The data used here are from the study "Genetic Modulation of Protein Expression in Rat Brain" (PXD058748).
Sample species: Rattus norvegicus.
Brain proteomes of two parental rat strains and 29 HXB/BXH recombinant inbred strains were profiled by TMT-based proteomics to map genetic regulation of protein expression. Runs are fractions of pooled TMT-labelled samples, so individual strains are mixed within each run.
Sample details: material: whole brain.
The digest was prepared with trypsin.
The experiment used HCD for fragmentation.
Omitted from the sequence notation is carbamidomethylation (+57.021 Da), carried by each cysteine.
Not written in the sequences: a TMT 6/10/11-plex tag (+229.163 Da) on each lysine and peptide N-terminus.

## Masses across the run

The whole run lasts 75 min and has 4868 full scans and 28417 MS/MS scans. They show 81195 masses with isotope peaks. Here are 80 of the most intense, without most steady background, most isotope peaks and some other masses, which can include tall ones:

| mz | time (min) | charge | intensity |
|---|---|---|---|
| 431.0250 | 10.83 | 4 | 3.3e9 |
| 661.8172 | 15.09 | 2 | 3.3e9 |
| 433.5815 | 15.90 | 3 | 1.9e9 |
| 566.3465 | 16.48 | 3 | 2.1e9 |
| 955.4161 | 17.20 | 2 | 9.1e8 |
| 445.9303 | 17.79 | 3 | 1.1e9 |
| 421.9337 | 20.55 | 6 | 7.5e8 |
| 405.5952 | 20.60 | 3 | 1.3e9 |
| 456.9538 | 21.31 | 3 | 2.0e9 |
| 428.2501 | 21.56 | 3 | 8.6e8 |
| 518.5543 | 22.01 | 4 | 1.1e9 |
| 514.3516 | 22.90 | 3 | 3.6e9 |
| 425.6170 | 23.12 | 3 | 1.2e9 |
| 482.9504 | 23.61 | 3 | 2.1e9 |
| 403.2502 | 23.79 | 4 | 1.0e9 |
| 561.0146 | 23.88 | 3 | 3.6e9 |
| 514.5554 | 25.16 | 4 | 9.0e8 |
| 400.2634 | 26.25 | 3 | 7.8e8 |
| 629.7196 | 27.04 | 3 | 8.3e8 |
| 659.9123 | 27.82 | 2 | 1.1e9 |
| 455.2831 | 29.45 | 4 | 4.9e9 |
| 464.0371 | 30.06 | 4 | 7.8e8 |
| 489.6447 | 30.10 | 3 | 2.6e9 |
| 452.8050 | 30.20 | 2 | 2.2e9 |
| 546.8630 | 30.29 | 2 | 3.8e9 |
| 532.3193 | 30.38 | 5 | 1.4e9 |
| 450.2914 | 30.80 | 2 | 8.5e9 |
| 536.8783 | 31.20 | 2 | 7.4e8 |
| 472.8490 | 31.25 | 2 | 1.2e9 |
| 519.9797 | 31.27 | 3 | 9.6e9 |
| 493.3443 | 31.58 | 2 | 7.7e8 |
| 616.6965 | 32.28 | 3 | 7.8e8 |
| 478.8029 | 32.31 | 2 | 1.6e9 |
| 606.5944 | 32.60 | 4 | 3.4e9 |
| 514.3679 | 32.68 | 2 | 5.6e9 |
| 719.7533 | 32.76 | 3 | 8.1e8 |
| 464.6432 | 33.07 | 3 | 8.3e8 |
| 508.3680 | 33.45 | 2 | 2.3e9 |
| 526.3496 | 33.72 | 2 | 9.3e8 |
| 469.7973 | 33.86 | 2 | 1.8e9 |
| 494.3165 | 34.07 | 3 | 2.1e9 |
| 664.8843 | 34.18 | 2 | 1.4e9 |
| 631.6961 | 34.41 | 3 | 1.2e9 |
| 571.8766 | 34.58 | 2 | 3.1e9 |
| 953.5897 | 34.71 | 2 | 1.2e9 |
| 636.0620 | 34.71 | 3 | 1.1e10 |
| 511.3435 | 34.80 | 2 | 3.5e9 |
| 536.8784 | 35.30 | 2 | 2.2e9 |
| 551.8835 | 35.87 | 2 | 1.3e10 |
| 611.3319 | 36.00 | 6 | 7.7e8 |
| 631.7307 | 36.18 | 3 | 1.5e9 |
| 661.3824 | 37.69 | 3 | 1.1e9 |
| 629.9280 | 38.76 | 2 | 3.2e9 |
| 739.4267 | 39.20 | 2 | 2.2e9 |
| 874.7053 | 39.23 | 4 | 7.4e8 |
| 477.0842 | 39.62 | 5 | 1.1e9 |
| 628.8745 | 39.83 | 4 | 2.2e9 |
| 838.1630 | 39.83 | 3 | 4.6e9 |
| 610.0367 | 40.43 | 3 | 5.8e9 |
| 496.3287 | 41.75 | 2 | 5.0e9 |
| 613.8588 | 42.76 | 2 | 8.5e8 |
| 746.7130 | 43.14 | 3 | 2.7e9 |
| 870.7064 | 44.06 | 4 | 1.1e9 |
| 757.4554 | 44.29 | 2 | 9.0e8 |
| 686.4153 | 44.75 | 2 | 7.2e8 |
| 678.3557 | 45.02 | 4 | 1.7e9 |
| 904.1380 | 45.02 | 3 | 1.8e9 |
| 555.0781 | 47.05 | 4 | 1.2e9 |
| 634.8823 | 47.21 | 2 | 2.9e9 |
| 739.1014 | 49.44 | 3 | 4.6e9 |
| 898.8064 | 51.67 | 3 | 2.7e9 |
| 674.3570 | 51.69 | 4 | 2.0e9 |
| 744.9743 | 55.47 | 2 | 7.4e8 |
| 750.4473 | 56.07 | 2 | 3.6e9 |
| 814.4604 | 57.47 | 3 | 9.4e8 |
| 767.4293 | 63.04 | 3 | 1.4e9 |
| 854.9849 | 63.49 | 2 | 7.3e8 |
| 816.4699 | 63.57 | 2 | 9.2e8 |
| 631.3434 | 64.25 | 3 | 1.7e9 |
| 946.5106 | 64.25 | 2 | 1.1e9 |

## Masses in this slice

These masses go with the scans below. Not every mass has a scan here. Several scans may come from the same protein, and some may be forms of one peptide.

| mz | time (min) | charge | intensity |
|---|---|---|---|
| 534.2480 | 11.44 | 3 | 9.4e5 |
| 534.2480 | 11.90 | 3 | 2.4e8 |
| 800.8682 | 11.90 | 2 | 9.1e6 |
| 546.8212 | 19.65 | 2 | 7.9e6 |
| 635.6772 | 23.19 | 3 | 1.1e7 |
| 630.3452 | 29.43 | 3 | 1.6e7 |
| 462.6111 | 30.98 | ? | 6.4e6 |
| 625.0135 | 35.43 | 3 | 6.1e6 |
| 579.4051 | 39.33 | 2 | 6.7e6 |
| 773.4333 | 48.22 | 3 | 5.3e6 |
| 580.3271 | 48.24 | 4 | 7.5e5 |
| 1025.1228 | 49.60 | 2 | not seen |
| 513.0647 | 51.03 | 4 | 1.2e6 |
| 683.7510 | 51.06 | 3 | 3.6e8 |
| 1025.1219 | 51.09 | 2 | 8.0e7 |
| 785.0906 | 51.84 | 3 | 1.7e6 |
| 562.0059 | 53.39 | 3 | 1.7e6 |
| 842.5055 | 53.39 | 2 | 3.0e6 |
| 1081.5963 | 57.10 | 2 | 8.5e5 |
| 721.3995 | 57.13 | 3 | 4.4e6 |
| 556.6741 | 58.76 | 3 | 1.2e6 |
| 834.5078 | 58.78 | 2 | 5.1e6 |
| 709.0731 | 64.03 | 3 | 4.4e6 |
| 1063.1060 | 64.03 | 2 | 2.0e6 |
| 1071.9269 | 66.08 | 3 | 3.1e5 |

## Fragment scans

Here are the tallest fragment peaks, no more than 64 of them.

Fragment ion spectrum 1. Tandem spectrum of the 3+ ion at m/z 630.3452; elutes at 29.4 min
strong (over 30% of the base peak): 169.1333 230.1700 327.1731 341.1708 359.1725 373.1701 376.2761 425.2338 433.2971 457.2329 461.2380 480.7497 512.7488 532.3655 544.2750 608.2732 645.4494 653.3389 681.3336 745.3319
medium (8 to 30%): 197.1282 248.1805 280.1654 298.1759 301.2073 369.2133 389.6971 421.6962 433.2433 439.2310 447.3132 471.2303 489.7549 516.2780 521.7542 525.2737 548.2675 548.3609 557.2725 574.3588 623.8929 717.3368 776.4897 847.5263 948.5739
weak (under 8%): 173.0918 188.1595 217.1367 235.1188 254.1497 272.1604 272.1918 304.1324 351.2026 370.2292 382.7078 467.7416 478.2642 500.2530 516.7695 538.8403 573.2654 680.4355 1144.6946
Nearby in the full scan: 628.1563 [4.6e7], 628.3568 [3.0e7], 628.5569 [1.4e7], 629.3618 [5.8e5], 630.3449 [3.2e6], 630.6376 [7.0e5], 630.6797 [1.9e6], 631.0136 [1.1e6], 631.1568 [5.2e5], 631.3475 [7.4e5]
Match: ACM(+15.99)HPVTAMLVGK
Posterior probability: 99%
Assigned peaks: 169.1333 is internal PV-CO, 173.0918 is internal TA, 197.1282 is internal PV, 230.1700 is tag ion, 235.1188 is internal HP, 254.1497 is internal VTA-H2O, 272.1604 is internal VTA, 280.1654 is internal PVT-H2O, 298.1759 is internal PVT, 301.2073 is b1, 304.1324 is internal TAM, 369.2133 is internal PVTA, 373.1701 is b4++, 376.2761 is y1, 421.6962 is b5++, 433.2433 is a2, 433.2971 is y2, 461.2380 is b2, 471.2303 is b6++, 500.2530 is internal PVTAM, 512.7488 is b7-H2O++, 521.7542 is b7++, 532.3655 is y3, 544.2750 is b3-CH4SO, 548.2675 is b8-H2O++, 557.2725 is b8++, 608.2732 is b3, 645.4494 is y4, 681.3336 is b4-CH4SO, 717.3368 is a4, 745.3319 is b4, 776.4897 is y5, 847.5263 is y6, 948.5739 is y7, 1144.6946 is y9

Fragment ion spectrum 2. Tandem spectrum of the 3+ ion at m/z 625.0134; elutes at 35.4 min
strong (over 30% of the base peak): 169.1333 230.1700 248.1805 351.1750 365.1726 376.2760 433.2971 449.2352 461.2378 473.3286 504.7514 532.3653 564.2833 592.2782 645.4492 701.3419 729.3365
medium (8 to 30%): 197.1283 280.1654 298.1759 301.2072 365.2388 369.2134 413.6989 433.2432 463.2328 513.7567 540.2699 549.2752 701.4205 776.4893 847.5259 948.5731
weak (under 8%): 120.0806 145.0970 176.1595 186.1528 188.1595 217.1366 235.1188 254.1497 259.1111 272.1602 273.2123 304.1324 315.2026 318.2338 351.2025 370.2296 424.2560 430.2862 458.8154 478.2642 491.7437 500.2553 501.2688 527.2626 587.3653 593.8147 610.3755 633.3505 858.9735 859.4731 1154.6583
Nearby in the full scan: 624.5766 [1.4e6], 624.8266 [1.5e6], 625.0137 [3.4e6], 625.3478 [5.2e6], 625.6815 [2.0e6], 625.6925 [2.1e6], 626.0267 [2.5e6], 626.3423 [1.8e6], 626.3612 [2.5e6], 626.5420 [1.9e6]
Compared with scan 1, the neutral mass is about 16.00 Da lighter. Recurring here: that scan's b2, y1, y2, y3, y4, y5, y6 and y7. Shifted by that mass, divided by the ion's charge: that scan's b3 to 592.2782, b4 to 729.3365, b4++ to 365.1726, b5++ to 413.6989, b6++ to 463.2328.
Match: ACMHPVTAMLVGK
Posterior probability: 99%
Assigned peaks: 169.1333 is internal PV-CO, 197.1283 is internal PV, 230.1700 is tag ion, 235.1188 is internal HP, 254.1497 is internal VTA-H2O, 272.1602 is internal VTA, 273.2123 is a1, 280.1654 is internal PVT-H2O, 298.1759 is internal PVT, 301.2072 is b1, 304.1324 is internal TAM, 365.1726 is b4++, 369.2134 is internal PVTA, 376.2760 is y1, 413.6989 is b5++, 433.2432 is a2, 433.2971 is y2, 461.2378 is b2, 463.2328 is b6++, 500.2553 is internal PVTAM, 504.7514 is b7-H2O++, 513.7567 is b7++, 532.3653 is y3, 540.2699 is b8-H2O++, 549.2752 is b8++, 564.2833 is a3, 592.2782 is b3, 645.4492 is y4, 701.3419 is a4, 729.3365 is b4, 776.4893 is y5, 847.5259 is y6, 948.5731 is y7

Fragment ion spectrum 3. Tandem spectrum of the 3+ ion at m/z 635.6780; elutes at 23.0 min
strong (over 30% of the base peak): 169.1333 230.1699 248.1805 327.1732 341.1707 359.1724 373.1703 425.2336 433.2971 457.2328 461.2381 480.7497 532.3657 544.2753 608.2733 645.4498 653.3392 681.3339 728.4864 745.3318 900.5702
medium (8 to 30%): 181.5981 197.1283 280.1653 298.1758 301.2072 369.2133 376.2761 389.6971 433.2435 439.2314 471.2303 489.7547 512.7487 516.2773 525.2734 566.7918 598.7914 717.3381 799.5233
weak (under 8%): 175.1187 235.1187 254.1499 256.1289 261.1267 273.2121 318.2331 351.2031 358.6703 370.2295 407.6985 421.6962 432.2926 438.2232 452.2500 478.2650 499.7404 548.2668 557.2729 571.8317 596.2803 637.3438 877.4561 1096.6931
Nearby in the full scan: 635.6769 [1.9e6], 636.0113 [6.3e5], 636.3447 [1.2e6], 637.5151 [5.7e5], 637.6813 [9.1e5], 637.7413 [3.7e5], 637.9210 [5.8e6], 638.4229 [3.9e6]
Against scan 1, this peptide measures about 16.00 Da heavier. Recurring here: that scan's b4++, b5++, b6++, b8++, y1, y2, y3 and y4.
Match: ACM(+15.99)HPVTAM(+15.99)LVGK
Posterior probability: 99%
Assigned peaks: 230.1699 is tag ion, 273.2121 is a1, 280.1653 is internal PVT-H2O, 298.1758 is internal PVT, 301.2072 is b1, 369.2133 is internal PVTA, 373.1703 is b4++, 376.2761 is y1, 421.6962 is b5++, 433.2435 is a2, 433.2971 is y2, 461.2381 is b2, 471.2303 is b6++, 512.7487 is b7-H2O++, 532.3657 is y3, 544.2753 is b3-CH4SO, 548.2668 is b8-H2O++, 557.2729 is b8++, 608.2733 is b3, 645.4498 is y4, 681.3339 is b4-CH4SO, 717.3381 is a4, 728.4864 is y5-CH4SO, 745.3318 is b4, 799.5233 is y6-CH4SO, 877.4561 is b6-CH4SO, 900.5702 is y7-CH4SO, 1096.6931 is y9-CH4SO

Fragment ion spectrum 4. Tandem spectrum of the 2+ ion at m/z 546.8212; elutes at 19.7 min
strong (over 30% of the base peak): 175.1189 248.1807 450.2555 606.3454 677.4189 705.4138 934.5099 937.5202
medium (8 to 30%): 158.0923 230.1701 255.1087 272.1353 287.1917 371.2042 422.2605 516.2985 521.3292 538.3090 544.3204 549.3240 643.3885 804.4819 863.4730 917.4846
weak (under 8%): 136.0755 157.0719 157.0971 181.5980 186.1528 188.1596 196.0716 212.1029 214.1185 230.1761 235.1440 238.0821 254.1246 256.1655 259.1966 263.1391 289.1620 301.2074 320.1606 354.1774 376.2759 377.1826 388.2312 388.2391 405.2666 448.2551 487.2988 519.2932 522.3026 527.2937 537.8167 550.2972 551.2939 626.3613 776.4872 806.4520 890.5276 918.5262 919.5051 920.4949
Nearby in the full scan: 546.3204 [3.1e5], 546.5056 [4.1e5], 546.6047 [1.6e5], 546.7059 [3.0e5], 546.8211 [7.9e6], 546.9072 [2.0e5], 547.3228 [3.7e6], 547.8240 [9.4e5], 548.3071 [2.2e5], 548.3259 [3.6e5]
Match: GYVGVVNR
Posterior probability: 99%
Assigned peaks: 136.0755 is immonium Y, 157.0971 is internal VG, 158.0923 is y1-NH3, 175.1189 is y1, 214.1185 is internal VN, 230.1701 is tag ion, 235.1440 is internal YV-CO, 256.1655 is internal VGV, 259.1966 is a1, 263.1391 is internal YV, 272.1353 is y2-NH3, 287.1917 is b1, 289.1620 is y2, 320.1606 is internal YVG, 371.2042 is y3-NH3, 388.2312 is y3, 422.2605 is a2, 450.2555 is b2, 487.2988 is y4, 521.3292 is a3, 527.2937 is y5-NH3, 537.8167 is precursor-H2O++, 538.3090 is precursor-NH3++, 544.3204 is y5, 549.3240 is b3, 606.3454 is b4, 626.3613 is y6-NH3, 643.3885 is y6, 677.4189 is a5, 705.4138 is b5, 776.4872 is a6, 804.4819 is b6, 806.4520 is y7, 890.5276 is a7, 918.5262 is b7

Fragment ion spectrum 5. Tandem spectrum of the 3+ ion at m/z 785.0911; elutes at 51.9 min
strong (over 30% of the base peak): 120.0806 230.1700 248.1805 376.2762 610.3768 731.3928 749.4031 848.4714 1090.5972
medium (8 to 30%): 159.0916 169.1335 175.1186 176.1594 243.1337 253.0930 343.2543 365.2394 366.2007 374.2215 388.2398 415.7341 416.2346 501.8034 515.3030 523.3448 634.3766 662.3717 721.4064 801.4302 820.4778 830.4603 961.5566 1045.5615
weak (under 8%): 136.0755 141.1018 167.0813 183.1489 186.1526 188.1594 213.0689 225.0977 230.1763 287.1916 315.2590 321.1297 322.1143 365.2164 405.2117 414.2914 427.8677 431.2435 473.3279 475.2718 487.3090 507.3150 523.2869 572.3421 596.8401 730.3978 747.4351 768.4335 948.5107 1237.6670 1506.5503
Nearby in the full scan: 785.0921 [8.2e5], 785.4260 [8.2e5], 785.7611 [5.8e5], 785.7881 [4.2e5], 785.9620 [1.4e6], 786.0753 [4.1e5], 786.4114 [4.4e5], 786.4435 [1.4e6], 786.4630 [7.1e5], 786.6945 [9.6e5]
Match: GEVFSVLEFAPSNHSFK
Posterior probability: 99%
Assigned peaks: 120.0806 is immonium F, 225.0977 is internal HS, 230.1700 is tag ion, 243.1337 is internal LE, 287.1916 is b1, 365.2164 is y4-H2O++, 374.2215 is y4++, 376.2762 is y1, 388.2398 is a2, 416.2346 is b2, 431.2435 is y5++, 487.3090 is a3, 515.3030 is b3, 523.2869 is y7++, 523.3448 is y2, 610.3768 is y3, 634.3766 is a4, 662.3717 is b4, 721.4064 is a5, 731.3928 is b5-H2O, 747.4351 is y4, 749.4031 is b5, 820.4778 is a6, 830.4603 is b6-H2O, 848.4714 is b6, 948.5107 is y6, 961.5566 is b7, 1045.5615 is y7, 1090.5972 is b8, 1237.6670 is b9

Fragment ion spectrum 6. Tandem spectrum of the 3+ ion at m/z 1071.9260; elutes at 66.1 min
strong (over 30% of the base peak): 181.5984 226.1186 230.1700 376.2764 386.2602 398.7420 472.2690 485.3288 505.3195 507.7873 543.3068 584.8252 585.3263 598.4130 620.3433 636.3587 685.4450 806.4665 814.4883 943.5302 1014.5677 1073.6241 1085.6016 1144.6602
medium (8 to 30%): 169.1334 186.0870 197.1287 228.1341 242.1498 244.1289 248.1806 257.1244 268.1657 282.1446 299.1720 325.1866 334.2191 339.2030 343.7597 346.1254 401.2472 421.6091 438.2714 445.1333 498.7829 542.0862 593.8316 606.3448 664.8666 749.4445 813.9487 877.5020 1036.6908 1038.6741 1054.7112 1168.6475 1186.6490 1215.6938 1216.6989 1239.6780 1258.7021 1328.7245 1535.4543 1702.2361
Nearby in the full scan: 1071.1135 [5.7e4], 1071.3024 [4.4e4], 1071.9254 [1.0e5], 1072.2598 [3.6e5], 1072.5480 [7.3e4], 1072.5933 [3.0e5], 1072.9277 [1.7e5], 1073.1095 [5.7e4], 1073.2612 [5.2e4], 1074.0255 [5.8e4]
Match: GVVISEEAATAAIQGAVAMAAPVAGLMEK
Posterior probability: 99%
Assigned peaks: 169.1334 is internal PV-CO, 186.0870 is internal QG, 197.1287 is internal PV, 226.1186 is internal AAT-H2O, 228.1341 is internal GAV, 230.1700 is tag ion, 242.1498 is internal IQ, 244.1289 is internal AAT, 257.1244 is internal QGA, 268.1657 is internal APV, 299.1720 is internal IQG, 325.1866 is internal PVAG, 339.2030 is internal AAPV, 346.1254 is internal SEE, 376.2764 is y1, 386.2602 is b2, 438.2714 is internal PVAGL, 485.3288 is b3, 505.3195 is y2, 598.4130 is b4, 636.3587 is y3, 664.8666 is y11-H2O++, 685.4450 is b5, 749.4445 is y4, 806.4665 is y5, 813.9487 is y15-H2O++, 814.4883 is b6, 877.5020 is y6, 943.5302 is b7, 1014.5677 is b8, 1073.6241 is y8, 1085.6016 is b9, 1144.6602 is y9, 1168.6475 is b10-H2O, 1186.6490 is b10, 1215.6938 is y10, 1216.6989 is y10 13C, 1239.6780 is b11-H2O, 1328.7245 is b12

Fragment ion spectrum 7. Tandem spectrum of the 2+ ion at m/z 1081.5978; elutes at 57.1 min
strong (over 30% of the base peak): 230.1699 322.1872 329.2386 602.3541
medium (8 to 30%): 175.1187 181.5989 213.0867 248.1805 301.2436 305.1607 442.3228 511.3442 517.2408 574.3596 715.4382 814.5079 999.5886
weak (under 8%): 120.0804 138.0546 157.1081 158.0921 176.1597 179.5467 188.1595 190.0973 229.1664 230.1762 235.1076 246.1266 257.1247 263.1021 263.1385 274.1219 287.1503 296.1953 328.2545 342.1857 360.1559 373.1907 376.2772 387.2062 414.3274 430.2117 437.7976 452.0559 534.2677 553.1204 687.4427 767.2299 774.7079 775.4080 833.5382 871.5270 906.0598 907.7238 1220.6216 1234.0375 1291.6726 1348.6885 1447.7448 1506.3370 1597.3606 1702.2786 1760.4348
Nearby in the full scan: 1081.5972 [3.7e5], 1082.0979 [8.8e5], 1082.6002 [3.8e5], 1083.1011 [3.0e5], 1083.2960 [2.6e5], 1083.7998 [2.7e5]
Match: VICLVGAGISTSAGIPDFR
Posterior probability: 99%
Assigned peaks: 120.0804 is immonium F, 157.1081 is y1-H2O, 158.0921 is y1-NH3, 175.1187 is y1, 213.0867 is internal PD, 230.1699 is tag ion, 235.1076 is internal DF-CO, 246.1266 is internal IC-CO, 263.1021 is internal DF, 274.1219 is internal IC, 301.2436 is a1, 305.1607 is y2-NH3, 322.1872 is y2, 329.2386 is b1, 360.1559 is internal PDF, 373.1907 is internal CLV, 387.2062 is internal ICL, 414.3274 is a2, 430.2117 is internal CLVG, 442.3228 is b2, 517.2408 is y4-NH3, 534.2677 is y4, 574.3596 is a3, 602.3541 is b3, 687.4427 is a4, 715.4382 is b4, 775.4080 is y7, 814.5079 is b5, 871.5270 is b6, 999.5886 is b8, 1220.6216 is y12, 1291.6726 is y13, 1348.6885 is y14, 1447.7448 is y15

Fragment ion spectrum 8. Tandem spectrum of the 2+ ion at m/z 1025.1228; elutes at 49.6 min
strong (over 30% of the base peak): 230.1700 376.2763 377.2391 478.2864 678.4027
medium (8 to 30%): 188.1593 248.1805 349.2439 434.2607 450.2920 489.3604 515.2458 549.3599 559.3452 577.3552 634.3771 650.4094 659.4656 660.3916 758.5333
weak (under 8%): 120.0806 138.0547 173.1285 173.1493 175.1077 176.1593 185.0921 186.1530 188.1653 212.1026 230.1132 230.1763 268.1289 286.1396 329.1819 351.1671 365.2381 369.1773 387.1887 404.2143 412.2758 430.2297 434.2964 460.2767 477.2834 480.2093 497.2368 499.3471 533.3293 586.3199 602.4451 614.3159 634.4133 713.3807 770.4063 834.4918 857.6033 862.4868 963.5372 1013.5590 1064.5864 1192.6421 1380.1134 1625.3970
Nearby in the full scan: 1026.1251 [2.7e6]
Match: FTVTPSTTQVVGILK
Posterior probability: 99%
Assigned peaks: 120.0806 is immonium F, 185.0921 is internal PS, 212.1026 is internal TQ-H2O, 230.1132 is internal TQ, 230.1700 is tag ion, 268.1289 is internal TPS-H2O, 286.1396 is internal TPS, 329.1819 is internal TQV, 349.2439 is a1, 376.2763 is y1, 377.2391 is b1, 387.1887 is internal TPST, 430.2297 is internal TTQV, 450.2920 is a2, 460.2767 is b2-H2O, 478.2864 is b2, 489.3604 is y2, 515.2458 is internal PSTTQ, 549.3599 is a3, 559.3452 is b3-H2O, 577.3552 is b3, 602.4451 is y3, 614.3159 is internal PSTTQV, 650.4094 is a4, 659.4656 is y4, 660.3916 is b4-H2O, 678.4027 is b4, 758.5333 is y5, 834.4918 is a6, 857.6033 is y6, 862.4868 is b6, 963.5372 is b7, 1064.5864 is b8, 1192.6421 is b9

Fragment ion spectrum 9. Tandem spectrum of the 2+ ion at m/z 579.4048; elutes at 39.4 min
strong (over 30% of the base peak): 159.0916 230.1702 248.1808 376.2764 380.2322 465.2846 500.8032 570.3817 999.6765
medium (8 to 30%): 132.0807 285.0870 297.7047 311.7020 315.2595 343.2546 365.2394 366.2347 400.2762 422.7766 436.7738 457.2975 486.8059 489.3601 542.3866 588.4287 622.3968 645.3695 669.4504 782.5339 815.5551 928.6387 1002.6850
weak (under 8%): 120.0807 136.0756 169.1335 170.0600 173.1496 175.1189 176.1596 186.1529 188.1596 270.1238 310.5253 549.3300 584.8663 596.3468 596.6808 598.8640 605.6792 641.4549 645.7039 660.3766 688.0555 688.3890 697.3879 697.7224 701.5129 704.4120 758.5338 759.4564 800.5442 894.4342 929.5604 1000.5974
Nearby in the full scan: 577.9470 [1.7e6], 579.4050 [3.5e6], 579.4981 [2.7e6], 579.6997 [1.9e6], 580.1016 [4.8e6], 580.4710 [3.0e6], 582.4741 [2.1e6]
Match: LGGIVLK
Posterior probability: 99%
Assigned peaks: 230.1702 is tag ion, 315.2595 is a1, 343.2546 is b1, 376.2764 is y1, 400.2762 is b2, 457.2975 is b3, 489.3601 is y2, 542.3866 is a4, 570.3817 is b4, 588.4287 is y3, 641.4549 is a5, 669.4504 is b5, 701.5129 is y4, 758.5338 is y5, 782.5339 is b6, 815.5551 is y6

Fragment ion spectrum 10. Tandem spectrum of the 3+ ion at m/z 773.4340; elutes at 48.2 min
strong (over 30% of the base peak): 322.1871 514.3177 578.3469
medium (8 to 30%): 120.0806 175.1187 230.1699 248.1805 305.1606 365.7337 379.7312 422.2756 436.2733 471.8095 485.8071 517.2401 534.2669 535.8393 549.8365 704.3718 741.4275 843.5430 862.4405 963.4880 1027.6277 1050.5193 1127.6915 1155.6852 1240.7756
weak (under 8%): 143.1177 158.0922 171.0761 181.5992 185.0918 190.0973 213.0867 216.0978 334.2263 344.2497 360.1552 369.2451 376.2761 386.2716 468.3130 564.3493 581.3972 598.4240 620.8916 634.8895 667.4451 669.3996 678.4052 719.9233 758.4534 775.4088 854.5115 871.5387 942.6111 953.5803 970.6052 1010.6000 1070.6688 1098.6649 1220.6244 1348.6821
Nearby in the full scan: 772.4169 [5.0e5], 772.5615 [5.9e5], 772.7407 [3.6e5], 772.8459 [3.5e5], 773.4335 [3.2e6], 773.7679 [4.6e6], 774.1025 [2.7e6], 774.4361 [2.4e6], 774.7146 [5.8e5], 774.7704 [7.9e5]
Against scan 7, the neutral mass is about 156.10 Da heavier. Shared peaks include that scan's y1, y2, y4, y7, y12 and y14. Shifted by that mass: scan 7's b2 to 598.4240 (b3 here), b3 to 758.4534 (b4 here), b4 to 871.5387 (b5 here), b5 to 970.6052 (b6 here), b6 to 1027.6277 (b7 here).
Match: RVICLVGAGISTSAGIPDFR
Posterior probability: 99%
Assigned peaks: 120.0806 is immonium F, 158.0922 is y1-NH3, 175.1187 is y1, 185.0918 is internal PD-CO, 213.0867 is internal PD, 216.0978 is internal SAG, 230.1699 is tag ion, 305.1606 is y2-NH3, 322.1871 is y2, 360.1552 is internal PDF, 379.7312 is b4++, 386.2716 is b1, 436.2733 is b5++, 468.3130 is b2-NH3, 485.8071 is b6++, 514.3177 is b7++, 517.2401 is y4-NH3, 534.2669 is y4, 549.8365 is b8++, 578.3469 is b9++, 581.3972 is b3-NH3, 598.4240 is b3, 634.8895 is b10++, 669.3996 is b11-H2O++, 678.4052 is b11++, 704.3718 is y6, 719.9233 is b12-H2O++, 741.4275 is b4-NH3, 758.4534 is b4, 775.4088 is y7, 843.5430 is a5, 854.5115 is b5-NH3, 862.4405 is y8, 871.5387 is b5, 942.6111 is a6, 953.5803 is b6-NH3, 963.4880 is y9, 970.6052 is b6, 1010.6000 is b7-NH3, 1027.6277 is b7, 1050.5193 is y10, 1070.6688 is a8, 1098.6649 is b8, 1127.6915 is a9, 1155.6852 is b9, 1220.6244 is y12, 1348.6821 is y14

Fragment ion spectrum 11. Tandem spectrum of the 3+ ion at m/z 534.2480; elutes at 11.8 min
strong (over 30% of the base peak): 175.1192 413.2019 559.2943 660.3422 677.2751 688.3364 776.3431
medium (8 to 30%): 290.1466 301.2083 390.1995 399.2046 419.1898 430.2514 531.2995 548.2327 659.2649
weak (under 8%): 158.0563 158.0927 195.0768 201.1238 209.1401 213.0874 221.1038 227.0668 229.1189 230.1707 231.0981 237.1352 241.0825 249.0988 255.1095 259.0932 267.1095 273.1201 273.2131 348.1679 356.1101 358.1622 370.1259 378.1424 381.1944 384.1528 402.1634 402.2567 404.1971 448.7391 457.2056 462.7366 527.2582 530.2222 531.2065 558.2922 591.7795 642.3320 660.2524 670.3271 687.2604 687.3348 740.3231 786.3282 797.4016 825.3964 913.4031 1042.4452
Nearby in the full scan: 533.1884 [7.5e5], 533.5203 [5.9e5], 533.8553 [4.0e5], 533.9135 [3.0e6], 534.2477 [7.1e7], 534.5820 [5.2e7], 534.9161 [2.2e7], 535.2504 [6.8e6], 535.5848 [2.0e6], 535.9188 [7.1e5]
Match: AEEEHVEEEDR
Posterior probability: 99%
Assigned peaks: 158.0927 is y1-NH3, 175.1192 is y1, 201.1238 is internal VE-CO, 209.1401 is internal HV-CO, 229.1189 is internal VE, 230.1707 is tag ion, 231.0981 is internal EE-CO, 237.1352 is internal HV, 241.0825 is internal EE-H2O, 249.0988 is internal EH-H2O, 259.0932 is internal EE, 267.1095 is internal EH, 273.1201 is y2-NH3, 273.2131 is a1, 290.1466 is y2, 301.2083 is b1, 358.1622 is internal VEE, 402.1634 is y3-NH3, 402.2567 is a2, 404.1971 is b5-H2O++, 413.2019 is b5++, 419.1898 is y3, 430.2514 is b2, 457.2056 is y7++, 462.7366 is b6++, 527.2582 is b7++, 530.2222 is y4-H2O, 531.2065 is y4-NH3, 531.2995 is a3, 548.2327 is y4, 559.2943 is b3, 591.7795 is b8++, 659.2649 is y5-H2O, 660.2524 is y5-NH3, 660.3422 is a4, 670.3271 is b4-H2O, 677.2751 is y5, 688.3364 is b4, 776.3431 is y6, 797.4016 is a5, 825.3964 is b5, 913.4031 is y7, 1042.4452 is y8

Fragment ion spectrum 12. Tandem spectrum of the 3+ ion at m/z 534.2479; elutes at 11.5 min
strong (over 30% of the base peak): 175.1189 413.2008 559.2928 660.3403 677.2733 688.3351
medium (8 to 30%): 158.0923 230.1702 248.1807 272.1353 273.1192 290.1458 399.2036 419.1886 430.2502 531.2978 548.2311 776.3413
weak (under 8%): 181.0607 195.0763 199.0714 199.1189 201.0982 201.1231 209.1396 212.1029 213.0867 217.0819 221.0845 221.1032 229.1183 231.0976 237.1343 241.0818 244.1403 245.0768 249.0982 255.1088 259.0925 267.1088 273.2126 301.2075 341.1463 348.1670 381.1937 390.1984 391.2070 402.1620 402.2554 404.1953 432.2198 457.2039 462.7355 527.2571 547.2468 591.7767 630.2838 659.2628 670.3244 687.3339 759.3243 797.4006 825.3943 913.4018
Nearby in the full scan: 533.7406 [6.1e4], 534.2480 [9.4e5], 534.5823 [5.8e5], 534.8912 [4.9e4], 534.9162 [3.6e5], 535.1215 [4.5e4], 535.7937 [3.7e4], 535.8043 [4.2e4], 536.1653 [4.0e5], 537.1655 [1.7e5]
Same precursor as scan 11 and at about the same time. The peaks in common include that scan's y1, y2, y3, y4, y5, y6, y7 and y7++.
Match: AEEEHVEEEDR
Posterior probability: 99%
Assigned peaks: 158.0923 is y1-NH3, 175.1189 is y1, 201.1231 is internal VE-CO, 209.1396 is internal HV-CO, 217.0819 is internal ED-CO, 229.1183 is internal VE, 230.1702 is tag ion, 231.0976 is internal EE-CO, 237.1343 is internal HV, 241.0818 is internal EE-H2O, 245.0768 is internal ED, 249.0982 is internal EH-H2O, 259.0925 is internal EE, 267.1088 is internal EH, 272.1353 is y2-H2O, 273.1192 is y2-NH3, 273.2126 is a1, 290.1458 is y2, 301.2075 is b1, 402.1620 is y3-NH3, 402.2554 is a2, 404.1953 is b5-H2O++, 413.2008 is b5++, 419.1886 is y3, 430.2502 is b2, 457.2039 is y7++, 462.7355 is b6++, 527.2571 is b7++, 531.2978 is a3, 548.2311 is y4, 559.2928 is b3, 591.7767 is b8++, 659.2628 is y5-H2O, 660.3403 is a4, 670.3244 is b4-H2O, 677.2733 is y5, 688.3351 is b4, 776.3413 is y6, 797.4006 is a5, 825.3943 is b5, 913.4018 is y7

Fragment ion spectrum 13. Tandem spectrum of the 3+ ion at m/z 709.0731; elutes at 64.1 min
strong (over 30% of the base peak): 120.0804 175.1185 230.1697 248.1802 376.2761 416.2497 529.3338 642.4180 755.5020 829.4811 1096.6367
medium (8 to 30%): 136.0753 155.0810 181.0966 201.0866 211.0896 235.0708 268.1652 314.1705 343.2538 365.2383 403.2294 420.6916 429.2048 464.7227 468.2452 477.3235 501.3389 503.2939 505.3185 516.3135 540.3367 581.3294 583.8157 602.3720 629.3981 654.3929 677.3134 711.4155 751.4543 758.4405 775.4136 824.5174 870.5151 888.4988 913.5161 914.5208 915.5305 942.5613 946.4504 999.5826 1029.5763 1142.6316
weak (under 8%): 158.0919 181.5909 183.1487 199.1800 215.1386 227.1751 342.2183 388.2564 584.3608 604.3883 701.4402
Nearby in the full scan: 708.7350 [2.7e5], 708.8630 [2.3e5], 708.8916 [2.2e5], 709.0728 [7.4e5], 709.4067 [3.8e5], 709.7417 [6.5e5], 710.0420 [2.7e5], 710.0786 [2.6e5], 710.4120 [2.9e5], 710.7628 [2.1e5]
Match: WLLLCNPGLAEIIVER
Posterior probability: 99%
Assigned peaks: 155.0810 is internal PG, 158.0919 is y1-NH3, 175.1185 is y1, 199.1800 is internal LL-CO, 201.0866 is internal AE, 227.1751 is internal LL, 230.1697 is tag ion, 268.1652 is internal PGL, 314.1705 is internal LAE, 388.2564 is a1, 403.2294 is y3, 416.2497 is b1, 468.2452 is internal PGLAE, 501.3389 is a2, 516.3135 is y4, 529.3338 is b2, 581.3294 is internal PGLAEI, 629.3981 is y5, 642.4180 is b3, 755.5020 is b4, 758.4405 is y6, 829.4811 is y7, 915.5305 is b5, 942.5613 is y8, 999.5826 is y9, 1029.5763 is b6, 1096.6367 is y10

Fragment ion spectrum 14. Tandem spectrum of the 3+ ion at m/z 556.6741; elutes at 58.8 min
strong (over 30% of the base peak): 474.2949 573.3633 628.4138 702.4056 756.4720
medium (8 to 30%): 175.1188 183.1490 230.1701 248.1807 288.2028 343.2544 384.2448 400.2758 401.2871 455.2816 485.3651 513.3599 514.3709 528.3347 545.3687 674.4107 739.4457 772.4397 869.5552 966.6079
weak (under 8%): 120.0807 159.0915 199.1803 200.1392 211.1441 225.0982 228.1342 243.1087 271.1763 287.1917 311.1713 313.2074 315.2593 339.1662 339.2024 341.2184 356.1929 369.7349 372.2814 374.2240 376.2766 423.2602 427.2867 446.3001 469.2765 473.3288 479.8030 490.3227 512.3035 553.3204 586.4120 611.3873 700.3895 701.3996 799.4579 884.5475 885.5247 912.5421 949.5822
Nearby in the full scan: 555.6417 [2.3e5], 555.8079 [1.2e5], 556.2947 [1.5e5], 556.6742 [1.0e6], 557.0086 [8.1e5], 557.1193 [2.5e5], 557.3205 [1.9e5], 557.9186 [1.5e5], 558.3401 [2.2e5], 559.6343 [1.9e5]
Match: LMVEPLQNILIR
Posterior probability: 99%
Assigned peaks: 175.1188 is y1, 183.1490 is internal PL-CO, 200.1392 is internal NI-CO, 211.1441 is internal PL, 228.1342 is internal NI, 230.1701 is tag ion, 243.1087 is internal QN, 271.1763 is y2-NH3, 288.2028 is y2, 315.2593 is a1, 339.2024 is internal PLQ, 341.2184 is internal NIL, 343.2544 is b1, 356.1929 is internal LQN, 401.2871 is y3, 446.3001 is a2, 469.2765 is internal LQNI, 474.2949 is b2, 514.3709 is y4, 545.3687 is a3, 573.3633 is b3, 611.3873 is y5-NH3, 628.4138 is y5, 674.4107 is a4, 702.4056 is b4, 739.4457 is y6-NH3, 756.4720 is y6, 799.4579 is b5, 869.5552 is y7, 884.5475 is a6, 912.5421 is b6, 949.5822 is y8-NH3, 966.6079 is y8

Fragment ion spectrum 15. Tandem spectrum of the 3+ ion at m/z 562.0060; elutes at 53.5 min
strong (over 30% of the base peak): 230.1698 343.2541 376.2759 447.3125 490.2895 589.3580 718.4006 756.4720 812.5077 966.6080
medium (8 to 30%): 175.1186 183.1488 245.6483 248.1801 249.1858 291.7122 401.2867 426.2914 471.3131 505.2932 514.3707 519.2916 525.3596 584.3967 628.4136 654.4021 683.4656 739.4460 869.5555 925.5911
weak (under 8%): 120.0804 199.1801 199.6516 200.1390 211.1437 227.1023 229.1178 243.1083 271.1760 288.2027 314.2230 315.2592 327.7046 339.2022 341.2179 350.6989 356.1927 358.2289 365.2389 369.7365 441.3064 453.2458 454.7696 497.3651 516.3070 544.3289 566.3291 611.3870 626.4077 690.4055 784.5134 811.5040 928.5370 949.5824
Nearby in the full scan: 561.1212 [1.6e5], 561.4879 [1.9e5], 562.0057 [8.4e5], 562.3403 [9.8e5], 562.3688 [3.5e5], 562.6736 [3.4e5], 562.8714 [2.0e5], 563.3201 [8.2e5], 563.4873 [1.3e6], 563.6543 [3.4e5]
Against scan 14, the neutral mass is about 16.00 Da heavier. The peaks in common include that scan's y1, y2, y3, y4, y5, y6, y7 and y8. Shifted by that mass: that scan's b2 to 490.2895, b3 to 589.3580, b4 to 718.4006, b6 to 928.5370.
Match: LM(+15.99)VEPLQNILIR
Posterior probability: 99%
Assigned peaks: 175.1186 is y1, 183.1488 is internal PL-CO, 211.1437 is internal PL, 227.1023 is internal EP, 229.1178 is internal VE, 230.1698 is tag ion, 243.1083 is internal QN, 271.1760 is y2-NH3, 288.2027 is y2, 315.2592 is a1, 339.2022 is internal PLQ, 341.2179 is internal NIL, 343.2541 is b1, 356.1927 is internal LQN, 401.2867 is y3, 426.2914 is b2-CH4SO, 453.2458 is internal PLQN, 490.2895 is b2, 514.3707 is y4, 525.3596 is b3-CH4SO, 566.3291 is internal PLQNI, 589.3580 is b3, 611.3870 is y5-NH3, 628.4136 is y5, 654.4021 is b4-CH4SO, 690.4055 is a4, 718.4006 is b4, 739.4460 is y6-NH3, 756.4720 is y6, 869.5555 is y7, 928.5370 is b6, 949.5824 is y8-NH3, 966.6080 is y8

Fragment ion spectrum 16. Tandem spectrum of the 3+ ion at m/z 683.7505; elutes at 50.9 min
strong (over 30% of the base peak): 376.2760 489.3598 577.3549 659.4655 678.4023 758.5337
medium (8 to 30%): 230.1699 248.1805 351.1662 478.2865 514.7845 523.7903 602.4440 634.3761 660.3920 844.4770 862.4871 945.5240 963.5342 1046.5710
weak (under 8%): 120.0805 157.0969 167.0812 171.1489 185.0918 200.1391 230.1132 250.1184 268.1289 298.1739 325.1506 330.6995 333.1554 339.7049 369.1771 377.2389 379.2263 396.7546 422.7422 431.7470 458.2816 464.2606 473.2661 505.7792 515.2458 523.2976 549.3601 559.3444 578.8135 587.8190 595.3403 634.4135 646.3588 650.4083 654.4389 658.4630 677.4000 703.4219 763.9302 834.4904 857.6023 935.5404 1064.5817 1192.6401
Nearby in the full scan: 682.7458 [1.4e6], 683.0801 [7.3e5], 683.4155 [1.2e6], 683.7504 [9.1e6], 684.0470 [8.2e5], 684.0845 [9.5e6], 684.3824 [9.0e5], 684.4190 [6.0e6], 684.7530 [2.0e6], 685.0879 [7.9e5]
Same neutral mass as scan 8, in a different charge state. Shared peaks include that scan's b8, b9, y1, y2, y3, y4, y5 and y6.
Match: FTVTPSTTQVVGILK
Posterior probability: 99%
Assigned peaks: 120.0805 is immonium F, 157.0969 is internal VG, 167.0812 is internal PS-H2O, 185.0918 is internal PS, 230.1132 is internal TQ, 230.1699 is tag ion, 298.1739 is internal VTP, 376.2760 is y1, 377.2389 is b1, 478.2865 is b2, 489.3598 is y2, 515.2458 is internal PSTTQ, 549.3601 is a3, 559.3444 is b3-H2O, 577.3549 is b3, 602.4440 is y3, 650.4083 is a4, 659.4655 is y4, 660.3920 is b4-H2O, 678.4023 is b4, 758.5337 is y5, 834.4904 is a6, 844.4770 is b6-H2O, 857.6023 is y6, 862.4871 is b6, 935.5404 is a7, 945.5240 is b7-H2O, 963.5342 is b7, 1046.5710 is b8-H2O, 1064.5817 is b8, 1192.6401 is b9

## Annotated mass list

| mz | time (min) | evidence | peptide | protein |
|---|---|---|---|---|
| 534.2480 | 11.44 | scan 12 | AEEEHVEEEDR | Epb41l3 |
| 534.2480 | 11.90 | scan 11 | AEEEHVEEEDR | Epb41l3 |
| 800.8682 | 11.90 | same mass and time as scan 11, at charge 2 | AEEEHVEEEDR | Epb41l3 |
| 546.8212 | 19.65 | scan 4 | GYVGVVNR | Dnm3 |
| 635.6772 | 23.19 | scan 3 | ACM(+15.99)HPVTAM(+15.99)LVGK | Lta4h |
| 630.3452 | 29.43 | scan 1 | ACM(+15.99)HPVTAMLVGK | Lta4h |
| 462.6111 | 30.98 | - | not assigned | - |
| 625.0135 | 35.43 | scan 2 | ACMHPVTAMLVGK | Lta4h |
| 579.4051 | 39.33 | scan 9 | LGGIVLK | Sacs |
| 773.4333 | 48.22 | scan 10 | RVICLVGAGISTSAGIPDFR | Sirt2 |
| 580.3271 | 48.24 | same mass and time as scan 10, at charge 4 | RVICLVGAGISTSAGIPDFR | Sirt2 |
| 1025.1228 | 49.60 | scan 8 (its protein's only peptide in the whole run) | FTVTPSTTQVVGILK | Capza2 (rests on one peptide) |
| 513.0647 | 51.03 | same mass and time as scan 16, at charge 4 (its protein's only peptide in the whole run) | FTVTPSTTQVVGILK | Capza2 (rests on one peptide) |
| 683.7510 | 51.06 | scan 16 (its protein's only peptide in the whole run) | FTVTPSTTQVVGILK | Capza2 (rests on one peptide) |
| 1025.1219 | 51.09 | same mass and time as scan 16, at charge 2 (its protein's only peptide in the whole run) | FTVTPSTTQVVGILK | Capza2 (rests on one peptide) |
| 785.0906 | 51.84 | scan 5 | GEVFSVLEFAPSNHSFK | Ube2o |
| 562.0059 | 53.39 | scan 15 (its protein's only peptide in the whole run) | LM(+15.99)VEPLQNILIR | Cul2 (rests on one peptide) |
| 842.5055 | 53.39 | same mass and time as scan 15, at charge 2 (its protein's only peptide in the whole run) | LM(+15.99)VEPLQNILIR | Cul2 (rests on one peptide) |
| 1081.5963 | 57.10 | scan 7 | VICLVGAGISTSAGIPDFR | Sirt2 |
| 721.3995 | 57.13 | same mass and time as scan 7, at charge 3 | VICLVGAGISTSAGIPDFR | Sirt2 |
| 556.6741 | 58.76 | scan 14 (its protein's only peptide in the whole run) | LMVEPLQNILIR | Cul2 (rests on one peptide) |
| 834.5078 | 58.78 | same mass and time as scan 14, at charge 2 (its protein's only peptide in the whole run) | LMVEPLQNILIR | Cul2 (rests on one peptide) |
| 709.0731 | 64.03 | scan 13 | WLLLCNPGLAEIIVER | Pygb |
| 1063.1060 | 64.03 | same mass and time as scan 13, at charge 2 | WLLLCNPGLAEIIVER | Pygb |
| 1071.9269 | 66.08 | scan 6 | GVVISEEAATAAIQGAVAMAAPVAGLMEK | Ube2o |

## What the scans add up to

- Scans 5 and 6: 2 peptides of (E3-independent) E2 ubiquitin-conjugating enzyme (Ube2o, A0A8I6A0W6). These scans cover residues 773-801 and 926-942 of its 1291 residues.
- Scans 7 and 10: 2 peptides of NAD-dependent protein deacetylase sirtuin-2 (Sirt2, Q5RJQ4). These scans cover residues 41-60 of its 350 residues.